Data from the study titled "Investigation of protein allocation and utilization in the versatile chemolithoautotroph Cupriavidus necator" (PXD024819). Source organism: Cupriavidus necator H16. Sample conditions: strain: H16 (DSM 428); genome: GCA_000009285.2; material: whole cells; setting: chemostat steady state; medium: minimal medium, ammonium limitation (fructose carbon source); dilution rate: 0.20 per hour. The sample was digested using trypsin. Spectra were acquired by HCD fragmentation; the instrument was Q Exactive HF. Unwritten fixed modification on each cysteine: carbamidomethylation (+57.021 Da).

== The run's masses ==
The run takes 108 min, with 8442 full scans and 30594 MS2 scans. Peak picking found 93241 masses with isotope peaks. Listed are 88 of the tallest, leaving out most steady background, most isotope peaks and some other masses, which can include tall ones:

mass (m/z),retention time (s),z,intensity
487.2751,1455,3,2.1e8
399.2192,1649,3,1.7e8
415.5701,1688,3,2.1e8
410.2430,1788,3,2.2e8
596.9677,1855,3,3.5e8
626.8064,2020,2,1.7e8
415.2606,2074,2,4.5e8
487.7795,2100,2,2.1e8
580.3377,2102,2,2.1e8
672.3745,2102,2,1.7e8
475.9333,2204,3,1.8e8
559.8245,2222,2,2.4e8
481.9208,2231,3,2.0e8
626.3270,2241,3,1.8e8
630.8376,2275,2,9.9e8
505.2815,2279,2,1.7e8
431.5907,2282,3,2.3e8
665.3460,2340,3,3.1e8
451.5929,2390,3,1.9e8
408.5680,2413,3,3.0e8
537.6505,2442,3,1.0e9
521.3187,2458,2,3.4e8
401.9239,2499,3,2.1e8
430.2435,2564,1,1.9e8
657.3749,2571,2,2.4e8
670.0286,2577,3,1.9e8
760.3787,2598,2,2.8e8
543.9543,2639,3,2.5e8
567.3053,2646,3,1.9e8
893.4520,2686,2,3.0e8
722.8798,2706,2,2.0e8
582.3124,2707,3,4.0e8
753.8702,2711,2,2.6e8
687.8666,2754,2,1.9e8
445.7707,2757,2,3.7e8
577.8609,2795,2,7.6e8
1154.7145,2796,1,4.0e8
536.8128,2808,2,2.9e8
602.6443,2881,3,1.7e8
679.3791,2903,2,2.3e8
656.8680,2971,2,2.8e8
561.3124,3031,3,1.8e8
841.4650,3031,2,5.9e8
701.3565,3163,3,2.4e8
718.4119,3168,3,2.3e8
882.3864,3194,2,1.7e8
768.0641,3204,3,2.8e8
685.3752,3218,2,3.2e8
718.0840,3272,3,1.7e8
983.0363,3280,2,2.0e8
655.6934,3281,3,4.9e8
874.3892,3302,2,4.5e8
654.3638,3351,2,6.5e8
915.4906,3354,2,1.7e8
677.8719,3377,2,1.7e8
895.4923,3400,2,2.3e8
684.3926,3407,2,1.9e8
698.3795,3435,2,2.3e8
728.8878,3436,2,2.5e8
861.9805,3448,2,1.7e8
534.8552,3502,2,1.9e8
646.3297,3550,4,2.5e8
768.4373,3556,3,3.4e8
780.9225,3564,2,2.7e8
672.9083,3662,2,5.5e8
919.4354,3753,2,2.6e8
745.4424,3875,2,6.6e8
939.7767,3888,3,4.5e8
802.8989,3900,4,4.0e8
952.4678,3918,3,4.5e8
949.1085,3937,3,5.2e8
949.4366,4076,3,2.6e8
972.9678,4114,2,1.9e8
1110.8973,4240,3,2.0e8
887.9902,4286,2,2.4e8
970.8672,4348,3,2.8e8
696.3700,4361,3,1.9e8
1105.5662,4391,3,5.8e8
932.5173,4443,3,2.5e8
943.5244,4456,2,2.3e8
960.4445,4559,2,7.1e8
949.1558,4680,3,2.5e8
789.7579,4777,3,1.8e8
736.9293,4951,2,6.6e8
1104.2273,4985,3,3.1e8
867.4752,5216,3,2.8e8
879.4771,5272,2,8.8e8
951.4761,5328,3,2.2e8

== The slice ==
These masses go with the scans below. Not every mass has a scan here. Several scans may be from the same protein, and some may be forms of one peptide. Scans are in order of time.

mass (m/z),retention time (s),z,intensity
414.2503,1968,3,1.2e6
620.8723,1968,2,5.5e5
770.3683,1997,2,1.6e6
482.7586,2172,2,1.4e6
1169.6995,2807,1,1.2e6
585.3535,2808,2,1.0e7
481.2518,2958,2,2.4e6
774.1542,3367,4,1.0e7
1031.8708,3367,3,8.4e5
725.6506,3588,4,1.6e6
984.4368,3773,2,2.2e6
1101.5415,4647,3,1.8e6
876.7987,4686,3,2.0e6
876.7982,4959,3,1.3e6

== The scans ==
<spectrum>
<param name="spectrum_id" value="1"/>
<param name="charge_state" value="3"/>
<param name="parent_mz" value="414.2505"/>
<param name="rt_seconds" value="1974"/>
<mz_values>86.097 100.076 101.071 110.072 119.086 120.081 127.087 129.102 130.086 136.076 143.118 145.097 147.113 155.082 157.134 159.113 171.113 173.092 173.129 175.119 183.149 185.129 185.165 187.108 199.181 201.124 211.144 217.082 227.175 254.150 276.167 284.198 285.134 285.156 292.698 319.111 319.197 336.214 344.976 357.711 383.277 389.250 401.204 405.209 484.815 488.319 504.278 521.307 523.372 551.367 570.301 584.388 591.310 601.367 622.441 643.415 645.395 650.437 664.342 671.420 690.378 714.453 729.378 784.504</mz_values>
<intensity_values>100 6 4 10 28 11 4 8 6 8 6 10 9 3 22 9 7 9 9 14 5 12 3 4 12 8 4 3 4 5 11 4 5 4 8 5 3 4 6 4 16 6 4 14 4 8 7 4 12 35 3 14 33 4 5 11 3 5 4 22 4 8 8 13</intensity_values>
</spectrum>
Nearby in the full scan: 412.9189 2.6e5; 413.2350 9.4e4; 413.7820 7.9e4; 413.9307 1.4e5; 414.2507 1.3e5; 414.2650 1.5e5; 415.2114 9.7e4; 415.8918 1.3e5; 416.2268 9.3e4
Ion assignments:
y1	175.119
y2	276.167
y3	405.209
y4	504.278
y5	591.310
y6	690.378
b3	383.277
b5	551.367
b6	650.437
b2-NH3 2+	127.087
a5	523.372
a6	622.441
imm. L/I	86.097
Top candidate: RLLPAVSVETR
Posterior probability: 99%
Could also be: none in contention

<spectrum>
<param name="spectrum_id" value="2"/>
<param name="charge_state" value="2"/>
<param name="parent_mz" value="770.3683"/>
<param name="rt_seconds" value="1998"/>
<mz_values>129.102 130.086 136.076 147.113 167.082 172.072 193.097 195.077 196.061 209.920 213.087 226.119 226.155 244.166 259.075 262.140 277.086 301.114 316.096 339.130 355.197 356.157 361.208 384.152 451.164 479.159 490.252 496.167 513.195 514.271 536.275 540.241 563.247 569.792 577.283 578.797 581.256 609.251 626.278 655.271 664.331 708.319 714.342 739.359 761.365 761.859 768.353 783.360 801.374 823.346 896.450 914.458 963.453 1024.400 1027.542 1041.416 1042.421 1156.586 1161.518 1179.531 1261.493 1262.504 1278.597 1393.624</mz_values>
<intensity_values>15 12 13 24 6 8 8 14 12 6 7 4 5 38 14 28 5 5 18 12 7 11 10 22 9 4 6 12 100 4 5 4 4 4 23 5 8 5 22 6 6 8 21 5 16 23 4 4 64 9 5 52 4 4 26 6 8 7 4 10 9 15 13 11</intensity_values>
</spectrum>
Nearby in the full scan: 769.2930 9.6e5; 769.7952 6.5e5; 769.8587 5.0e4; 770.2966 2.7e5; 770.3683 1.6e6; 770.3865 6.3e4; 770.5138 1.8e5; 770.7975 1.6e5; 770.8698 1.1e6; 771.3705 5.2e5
Ion assignments:
y1	147.113
y2	262.140
y3	361.208
y4	490.252
y5	577.283
y6	714.342
y7	801.374
y8	914.458
y9	1027.542
y9 2+	514.271
y10	1156.586
y10 2+	578.797
y12 2+	664.331
b2	213.087
b4	384.152
b5	513.195
b6	626.278
b7	739.359
b9	963.453
b11	1179.531
b12	1278.597
b13	1393.624
y1-H2O	129.102
y1-NH3	130.086
y7-H2O	783.360
y8-H2O	896.450
y10-H2O 2+	569.792
b2-H2O	195.077
b2-NH3	196.061
b5-NH3	496.167
b6-NH3	609.251
b11-H2O	1161.518
a4	356.157
parent-H2O 2+	761.365
parent-NH3 2+	761.859
int. GN	172.072
int. GNE	301.114
Top candidate: [Gln->pyro-Glu]-QTGNELLSHSEVDK
Posterior probability: 99%
Could also be: none in contention

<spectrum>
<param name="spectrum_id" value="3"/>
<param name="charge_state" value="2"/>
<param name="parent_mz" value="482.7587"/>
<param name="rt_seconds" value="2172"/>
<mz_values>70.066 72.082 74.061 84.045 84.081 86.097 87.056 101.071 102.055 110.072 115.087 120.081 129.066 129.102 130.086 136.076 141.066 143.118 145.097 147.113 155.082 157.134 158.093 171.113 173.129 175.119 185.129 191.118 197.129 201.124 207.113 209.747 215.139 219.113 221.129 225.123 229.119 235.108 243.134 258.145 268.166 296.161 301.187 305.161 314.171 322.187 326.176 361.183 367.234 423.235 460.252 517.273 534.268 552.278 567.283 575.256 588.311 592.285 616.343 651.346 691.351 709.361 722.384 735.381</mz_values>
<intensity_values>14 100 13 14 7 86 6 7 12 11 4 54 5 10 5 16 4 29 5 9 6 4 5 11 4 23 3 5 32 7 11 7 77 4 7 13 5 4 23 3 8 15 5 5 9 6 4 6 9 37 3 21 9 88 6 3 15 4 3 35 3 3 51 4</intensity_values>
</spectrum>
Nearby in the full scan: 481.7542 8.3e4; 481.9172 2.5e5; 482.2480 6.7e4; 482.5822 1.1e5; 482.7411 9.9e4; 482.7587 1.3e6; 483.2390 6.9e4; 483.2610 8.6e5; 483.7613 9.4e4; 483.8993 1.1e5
Ion assignments:
y1	175.119
y2	322.187
y3	423.235
y4	552.278
y5	651.346
y5 2+	326.176
y6	722.384
b2	243.134
b3	314.171
y1-NH3	158.093
y2-NH3	305.161
y4-H2O	534.268
b2-H2O	225.123
b3-H2O	296.161
a1	102.055
a2	215.139
int. AV-CO	143.118
int. LA-CO	157.134
int. AV	171.113
int. LA	185.129
int. VE-CO	201.124
int. VE	229.119
imm. V	72.082
imm. T	74.061
imm. E-H2O	84.045
imm. L/I	86.097
imm. F	120.081
Top candidate: ELAVETFR
Posterior probability: 99%
Could also be: none in contention

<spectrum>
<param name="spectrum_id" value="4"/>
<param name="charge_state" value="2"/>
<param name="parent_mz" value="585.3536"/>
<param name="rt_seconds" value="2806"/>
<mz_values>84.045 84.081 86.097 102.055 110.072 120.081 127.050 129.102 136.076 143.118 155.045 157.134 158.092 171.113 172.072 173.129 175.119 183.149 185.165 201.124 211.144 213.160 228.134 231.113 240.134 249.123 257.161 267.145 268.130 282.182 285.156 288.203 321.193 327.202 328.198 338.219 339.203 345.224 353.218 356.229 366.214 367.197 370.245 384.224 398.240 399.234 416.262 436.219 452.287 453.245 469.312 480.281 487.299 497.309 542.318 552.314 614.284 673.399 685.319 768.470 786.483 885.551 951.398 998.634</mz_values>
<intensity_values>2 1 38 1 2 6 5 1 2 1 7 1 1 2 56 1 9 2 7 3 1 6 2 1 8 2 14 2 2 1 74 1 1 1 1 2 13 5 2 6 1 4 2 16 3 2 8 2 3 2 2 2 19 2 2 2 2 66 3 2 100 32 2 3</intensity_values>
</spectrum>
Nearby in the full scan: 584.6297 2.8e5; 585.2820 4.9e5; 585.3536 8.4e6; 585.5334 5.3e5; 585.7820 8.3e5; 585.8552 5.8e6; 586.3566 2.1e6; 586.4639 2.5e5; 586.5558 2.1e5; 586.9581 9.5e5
Ion assignments:
y1	175.119
y2	288.203
y3	345.224
y4	416.262
y5	487.299
y7	673.399
y8	786.483
y9	885.551
y10	998.634
b2	172.072
b3	285.156
b4	384.224
b5	497.309
y1-NH3	158.092
y3-NH3	328.198
y4-NH3	399.234
y8-H2O	768.470
b2-NH3	155.045
b3-H2O	267.145
b3-NH3	268.130
b4-H2O	366.214
b4-NH3	367.197
b5-NH3	480.281
a3	257.161
a4	356.229
a5	469.312
int. VA-CO	143.118
int. VA	171.113
int. IS-CO	173.129
int. LV-CO	185.165
int. IS	201.124
int. LV	213.160
int. NL	228.134
int. NLV	327.202
imm. L/I	86.097
Top candidate: GNLVISVAAGIR
Posterior probability: 99%
Could also be: none in contention

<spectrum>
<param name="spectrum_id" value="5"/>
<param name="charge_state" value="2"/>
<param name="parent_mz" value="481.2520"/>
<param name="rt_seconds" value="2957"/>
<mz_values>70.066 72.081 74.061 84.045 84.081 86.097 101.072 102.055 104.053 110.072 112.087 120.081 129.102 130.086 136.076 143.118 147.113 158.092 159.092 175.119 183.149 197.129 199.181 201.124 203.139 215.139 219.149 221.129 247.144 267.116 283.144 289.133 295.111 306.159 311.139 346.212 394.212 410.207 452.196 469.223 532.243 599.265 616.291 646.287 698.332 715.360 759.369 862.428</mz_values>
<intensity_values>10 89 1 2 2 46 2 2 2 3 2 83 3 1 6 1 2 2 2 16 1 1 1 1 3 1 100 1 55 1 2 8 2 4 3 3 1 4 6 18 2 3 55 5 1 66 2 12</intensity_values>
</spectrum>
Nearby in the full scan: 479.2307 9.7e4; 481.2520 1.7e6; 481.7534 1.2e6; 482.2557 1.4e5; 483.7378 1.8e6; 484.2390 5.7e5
Ion assignments:
y1	175.119
y2	306.159
y3	469.223
y4	616.291
y5	715.360
y6	862.428
b2	247.144
b3	346.212
y1-NH3	158.092
y2-NH3	289.133
y3-NH3	452.196
y4-NH3	599.265
y5-NH3	698.332
a2	219.149
int. YM-CO	267.116
int. FY-CO	283.144
int. YM	295.111
int. FY	311.139
int. FVF	394.212
int. VFY	410.207
imm. V	72.081
imm. M	104.053
imm. R-NH3	112.087
imm. F	120.081
imm. Y	136.076
Top candidate: VFVFYMR
Posterior probability: 99%
Could also be: none in contention

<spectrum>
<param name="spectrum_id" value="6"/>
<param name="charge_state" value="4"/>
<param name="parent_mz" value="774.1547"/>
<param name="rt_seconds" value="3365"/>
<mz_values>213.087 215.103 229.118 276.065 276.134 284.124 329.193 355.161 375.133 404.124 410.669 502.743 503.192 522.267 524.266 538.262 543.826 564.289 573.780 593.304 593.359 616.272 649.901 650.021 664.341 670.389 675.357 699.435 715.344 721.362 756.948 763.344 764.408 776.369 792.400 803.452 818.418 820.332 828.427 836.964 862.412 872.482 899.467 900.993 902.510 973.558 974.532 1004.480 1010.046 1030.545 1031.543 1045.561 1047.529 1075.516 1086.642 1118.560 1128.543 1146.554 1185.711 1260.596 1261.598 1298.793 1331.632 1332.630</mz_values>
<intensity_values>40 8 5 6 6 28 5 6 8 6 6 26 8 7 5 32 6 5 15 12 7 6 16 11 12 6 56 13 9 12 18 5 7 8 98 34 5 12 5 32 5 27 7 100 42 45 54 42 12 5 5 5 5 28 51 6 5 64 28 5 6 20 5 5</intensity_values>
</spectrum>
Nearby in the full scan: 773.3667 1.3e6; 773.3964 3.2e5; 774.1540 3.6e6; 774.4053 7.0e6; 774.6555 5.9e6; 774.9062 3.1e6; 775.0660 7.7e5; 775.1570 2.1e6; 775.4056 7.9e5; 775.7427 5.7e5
Ion assignments:
y5	675.357
y6	803.452
y8	973.558
y9	1086.642
y9 2+	543.826
y10	1185.711
y10 2+	593.359
y11	1298.793
y11 2+	649.901
y12 2+	699.435
y13 2+	756.948
y14 2+	836.964
y15 2+	872.482
y16 2+	900.993
y17 2+	974.532
y17 3+	650.021
y18 2+	1010.046
y19 2+	1045.561
b2	229.118
b5	522.267
b6	593.304
b7	664.341
b8	721.362
b9	792.400
b11	1004.480
b11 2+	502.743
b12	1075.516
b12 2+	538.262
b13	1146.554
b13 2+	573.780
b13-H2O	1128.543
b15-H2O	1332.630
a9	764.408
a12	1047.529
a13	1118.560
int. PD	213.087
int. DV	215.103
int. CD	276.065
int. QF	276.134
int. APD	284.124
int. APDA	355.161
int. CDV	375.133
int. GACD	404.124
Top candidate: DLGVHAAGAPDAAFGACDVLVLAVKPQQFR
Posterior probability: 99%
Could also be: none in contention

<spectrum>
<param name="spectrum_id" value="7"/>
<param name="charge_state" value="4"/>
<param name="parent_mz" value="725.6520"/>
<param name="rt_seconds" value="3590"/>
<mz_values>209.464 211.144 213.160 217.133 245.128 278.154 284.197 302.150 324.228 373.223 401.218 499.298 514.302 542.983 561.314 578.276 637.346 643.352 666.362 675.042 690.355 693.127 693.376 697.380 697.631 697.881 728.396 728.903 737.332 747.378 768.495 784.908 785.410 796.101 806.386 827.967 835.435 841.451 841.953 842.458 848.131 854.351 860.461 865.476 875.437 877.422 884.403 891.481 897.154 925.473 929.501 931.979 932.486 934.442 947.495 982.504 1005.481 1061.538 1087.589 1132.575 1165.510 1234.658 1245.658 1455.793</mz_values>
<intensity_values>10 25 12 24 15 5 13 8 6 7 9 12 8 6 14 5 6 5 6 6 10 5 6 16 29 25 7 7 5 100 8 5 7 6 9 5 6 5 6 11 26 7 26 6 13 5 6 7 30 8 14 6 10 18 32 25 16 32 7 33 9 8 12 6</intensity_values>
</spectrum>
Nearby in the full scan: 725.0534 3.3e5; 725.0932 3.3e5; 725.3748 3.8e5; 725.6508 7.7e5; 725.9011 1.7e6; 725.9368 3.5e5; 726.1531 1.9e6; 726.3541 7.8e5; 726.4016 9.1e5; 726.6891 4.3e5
Ion assignments:
y4	561.314
y5	690.355
y6	747.378
y7	860.461
y8	947.495
y9	1061.538
y10	1132.575
y11	1245.658
y13	1455.793
y13 2+	728.396
y21 3+	796.101
y23 3+	848.131
y24 3+	897.154
y25 3+	929.501
y25 4+	697.380
b2	211.144
b5	514.302
b15 2+	827.967
y7-H2O	842.458
y22-NH3 2+	1234.658
int. VI	213.160
int. PF-CO	217.133
int. PF	245.128
int. PFG	302.150
int. PLL	324.228
int. PFGV	401.218
y25 4+ isotope	697.631
y25 4+ 2nd isotope	697.881
y13 2+ isotope	728.903
Top candidate: LPFGVIVFRDDGKPLLANSIGETWVR
Posterior probability: 99%
Could also be: none in contention

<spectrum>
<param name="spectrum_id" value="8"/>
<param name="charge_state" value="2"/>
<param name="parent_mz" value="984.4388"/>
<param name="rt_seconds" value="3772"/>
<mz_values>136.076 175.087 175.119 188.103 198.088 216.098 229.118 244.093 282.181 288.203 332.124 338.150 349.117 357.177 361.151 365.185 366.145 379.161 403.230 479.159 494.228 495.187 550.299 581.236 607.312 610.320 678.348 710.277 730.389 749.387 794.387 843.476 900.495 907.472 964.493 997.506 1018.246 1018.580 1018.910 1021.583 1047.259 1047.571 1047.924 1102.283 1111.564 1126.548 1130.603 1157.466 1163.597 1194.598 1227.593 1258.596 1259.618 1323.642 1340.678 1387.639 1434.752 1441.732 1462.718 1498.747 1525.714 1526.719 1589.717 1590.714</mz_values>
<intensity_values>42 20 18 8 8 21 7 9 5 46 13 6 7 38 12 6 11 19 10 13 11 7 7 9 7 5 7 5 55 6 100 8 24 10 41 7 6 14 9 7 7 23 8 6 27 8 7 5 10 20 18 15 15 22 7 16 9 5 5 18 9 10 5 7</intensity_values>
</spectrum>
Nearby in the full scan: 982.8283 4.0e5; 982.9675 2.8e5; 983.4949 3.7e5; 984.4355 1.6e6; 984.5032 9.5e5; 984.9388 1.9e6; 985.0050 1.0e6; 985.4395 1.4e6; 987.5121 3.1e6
Ion assignments:
y1	175.119
y2	288.203
y3	403.230
y4	550.299
y6	794.387
y7	907.472
y8	964.493
y9	1111.564
y12	1589.717
b2	216.098
b3	379.161
y6-CH4SO	730.389
y7-CH4SO	843.476
y8-CH4SO	900.495
y12-CH4SO	1525.714
b2-H2O	198.088
b3-H2O	361.151
b9-NH3	1157.466
a2	188.103
int. DL	229.118
int. WEM[Dioxidation]	479.159
imm. Y	136.076
y12-CH4SO isotope	1526.719
y12 isotope	1590.714
Top candidate: NTYWEM[Dioxidation]FGLPM[Oxidation]FDLR
Posterior probability: 60%
Could also be: NTYW[Dioxidation]EMFGLPM[Oxidation]FDLR (30%)
Positional isomers that this scan does not fully resolve.

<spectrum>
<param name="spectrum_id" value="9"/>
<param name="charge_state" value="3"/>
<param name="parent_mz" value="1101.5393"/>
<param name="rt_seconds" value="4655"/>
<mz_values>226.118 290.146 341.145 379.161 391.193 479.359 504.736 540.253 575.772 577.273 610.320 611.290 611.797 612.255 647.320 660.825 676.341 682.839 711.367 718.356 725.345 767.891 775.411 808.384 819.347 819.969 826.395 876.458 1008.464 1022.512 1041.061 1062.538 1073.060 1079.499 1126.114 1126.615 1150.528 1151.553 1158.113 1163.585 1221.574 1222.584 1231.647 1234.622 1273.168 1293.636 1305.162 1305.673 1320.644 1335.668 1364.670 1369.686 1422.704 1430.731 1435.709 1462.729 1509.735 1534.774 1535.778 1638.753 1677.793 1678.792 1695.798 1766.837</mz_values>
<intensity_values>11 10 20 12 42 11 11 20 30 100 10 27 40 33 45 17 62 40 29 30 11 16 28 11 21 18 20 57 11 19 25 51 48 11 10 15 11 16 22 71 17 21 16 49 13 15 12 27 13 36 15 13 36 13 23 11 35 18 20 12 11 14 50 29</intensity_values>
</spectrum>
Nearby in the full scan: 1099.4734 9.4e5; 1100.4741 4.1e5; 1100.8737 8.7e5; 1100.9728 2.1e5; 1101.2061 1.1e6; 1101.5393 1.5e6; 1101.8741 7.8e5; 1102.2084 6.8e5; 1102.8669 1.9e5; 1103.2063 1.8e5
Ion assignments:
y15 2+	819.969
y19 2+	1073.060
y21 2+	1158.113
y22 2+	1231.647
y23 2+	1305.162
y24 2+	1369.686
y25 2+	1462.729
b3	379.161
y19-CH4SO 2+	1041.061
y21-CH4SO 2+	1126.114
y23-CH4SO 2+	1273.168
y25-CH4SO 2+	1430.731
y21-CH4SO 2+ isotope	1126.615
y23 2+ isotope	1305.673
Top candidate: NTYWEM[Oxidation]FGLPM[Oxidation]FDLRDAAGILLEINNAR
Posterior probability: 90%
Could also be: none in contention

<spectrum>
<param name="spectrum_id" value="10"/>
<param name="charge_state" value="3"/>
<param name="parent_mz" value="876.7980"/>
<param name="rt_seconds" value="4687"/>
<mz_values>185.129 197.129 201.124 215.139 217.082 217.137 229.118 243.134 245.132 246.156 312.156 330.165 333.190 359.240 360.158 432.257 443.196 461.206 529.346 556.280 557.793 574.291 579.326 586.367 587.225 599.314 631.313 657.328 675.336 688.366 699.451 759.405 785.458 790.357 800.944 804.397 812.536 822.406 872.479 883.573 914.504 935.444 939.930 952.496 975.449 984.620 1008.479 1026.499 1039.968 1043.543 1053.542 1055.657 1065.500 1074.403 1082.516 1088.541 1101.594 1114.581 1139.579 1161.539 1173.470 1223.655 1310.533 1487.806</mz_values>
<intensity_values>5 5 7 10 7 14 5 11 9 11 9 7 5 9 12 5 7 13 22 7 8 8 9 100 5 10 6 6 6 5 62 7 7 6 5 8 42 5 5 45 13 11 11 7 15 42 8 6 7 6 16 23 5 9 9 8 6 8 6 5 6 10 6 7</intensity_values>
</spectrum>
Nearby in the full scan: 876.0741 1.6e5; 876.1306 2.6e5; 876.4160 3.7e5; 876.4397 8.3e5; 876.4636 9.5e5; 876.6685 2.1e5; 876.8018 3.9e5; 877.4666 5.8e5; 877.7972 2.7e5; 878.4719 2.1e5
Ion assignments:
y2	246.156
y3	359.240
y5	529.346
y6	586.367
y7	699.451
y8	812.536
y9	883.573
y10	984.620
y11	1055.657
y16	1487.806
y17 2+	800.944
b2	245.132
b3	360.158
b4	461.206
b5	574.291
b6	675.336
b7	822.406
b9	1026.499
b10	1139.579
b4-H2O	443.196
b5-H2O	556.280
b6-H2O	657.328
b7-H2O	804.397
b9-H2O	1008.479
a2	217.137
int. AL	185.129
int. TL-H2O	197.129
int. LD-CO	201.124
int. TL	215.139
int. DT	217.082
int. LD	229.118
int. LDT-H2O	312.156
int. LDT	330.165
Top candidate: MLDTLTFGFLGGGNM[Oxidation]ATALIGGLIAR via the M+2 peak
Posterior probability: 99%
Could also be: none in contention

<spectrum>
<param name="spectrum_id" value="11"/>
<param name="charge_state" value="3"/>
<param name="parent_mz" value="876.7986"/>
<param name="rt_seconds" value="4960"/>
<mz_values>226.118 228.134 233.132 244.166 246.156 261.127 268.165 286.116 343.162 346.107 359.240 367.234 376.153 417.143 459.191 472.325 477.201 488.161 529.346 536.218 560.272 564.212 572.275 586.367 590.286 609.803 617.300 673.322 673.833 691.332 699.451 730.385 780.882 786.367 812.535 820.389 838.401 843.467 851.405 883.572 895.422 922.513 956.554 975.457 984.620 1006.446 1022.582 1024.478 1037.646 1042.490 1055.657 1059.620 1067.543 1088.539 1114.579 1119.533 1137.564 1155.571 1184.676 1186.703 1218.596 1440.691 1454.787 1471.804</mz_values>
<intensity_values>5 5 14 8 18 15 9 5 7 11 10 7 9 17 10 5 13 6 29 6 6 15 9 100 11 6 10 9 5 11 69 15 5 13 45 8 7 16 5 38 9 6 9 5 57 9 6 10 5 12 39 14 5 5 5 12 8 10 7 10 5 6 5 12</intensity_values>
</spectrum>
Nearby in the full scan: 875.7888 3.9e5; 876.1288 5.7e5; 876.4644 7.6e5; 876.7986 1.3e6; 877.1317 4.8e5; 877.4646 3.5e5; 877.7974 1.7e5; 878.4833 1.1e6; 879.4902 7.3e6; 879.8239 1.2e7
Ion assignments:
y2	246.156
y3	359.240
y4	472.325
y5	529.346
y6	586.367
y7	699.451
y8	812.535
y9	883.572
y10	984.620
y11	1055.657
y12	1186.703
y16	1471.804
b2	261.127
b3	376.153
b4	477.201
b5	590.286
b6	691.332
b7	838.401
b8	895.422
b9	1042.490
b10	1155.571
b14	1440.691
y11-H2O	1037.646
y16-NH3	1454.787
b4-H2O	459.191
b5-H2O	572.275
b6-H2O	673.322
b7-H2O	820.389
b9-H2O	1024.478
b10-H2O	1137.564
a2	233.132
int. LGG	228.134
int. GGGN	286.116
Top candidate: M[Oxidation]LDTLTFGFLGGGNMATALIGGLIAR via the M+2 peak
Posterior probability: 99%
Could also be: none in contention

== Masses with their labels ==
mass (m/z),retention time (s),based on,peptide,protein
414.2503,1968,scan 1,RLLPAVSVETR,Helix-turn-helix transcriptional regulator (Q0KE58)
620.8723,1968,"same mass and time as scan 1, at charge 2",RLLPAVSVETR,Helix-turn-helix transcriptional regulator (Q0KE58)
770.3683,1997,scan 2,[Gln->pyro-Glu]-QTGNELLSHSEVDK,"Predicted redox protein, regulator of disulfide-bond formation (Q0K832)"
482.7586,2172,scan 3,ELAVETFR,proC
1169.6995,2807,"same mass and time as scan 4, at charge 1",GNLVISVAAGIR,proC
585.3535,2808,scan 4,GNLVISVAAGIR,proC
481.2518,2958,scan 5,VFVFYMR,"Predicted redox protein, regulator of disulfide-bond formation (Q0K832)"
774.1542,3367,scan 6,DLGVHAAGAPDAAFGACDVLVLAVKPQQFR,proC
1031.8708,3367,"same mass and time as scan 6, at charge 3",DLGVHAAGAPDAAFGACDVLVLAVKPQQFR,proC
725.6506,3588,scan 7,LPFGVIVFRDDGKPLLANSIGETWVR,Helix-turn-helix transcriptional regulator (Q0KE58)
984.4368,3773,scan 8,NTYWEM[Dioxidation]FGLPM[Oxidation]FDLR (site uncertain),cbbS
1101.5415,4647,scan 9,NTYWEM[Oxidation]FGLPM[Oxidation]FDLRDAAGILLEINNAR,cbbS
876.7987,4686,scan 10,MLDTLTFGFLGGGNM[Oxidation]ATALIGGLIAR via the M+2 peak,proC
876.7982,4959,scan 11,M[Oxidation]LDTLTFGFLGGGNMATALIGGLIAR via the M+2 peak,proC

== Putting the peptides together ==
- Scans 1 and 7: 2 peptides of Helix-turn-helix transcriptional regulator (H16_A0564, Q0KE58). These scans cover residues 187-223 of its 380 residues.
- Scans 2 and 5: 2 peptides of Predicted redox protein, regulator of disulfide-bond formation (H16_A2760, Q0K832). These scans cover residues 53-73 of its 75 residues.
- Scans 3, 4, 6, 10 and 11: 4 peptides of Pyrroline-5-carboxylate reductase (proC, Q0K740). These scans cover residues 1-26, 49-78, 94-105 and 207-214 of its 278 residues.
- Scans 8 and 9: 2 peptides of Ribulose bisphosphate carboxylase small subunit, plasmid (cbbS, Q59102). These scans cover residues 45-72 of its 139 residues.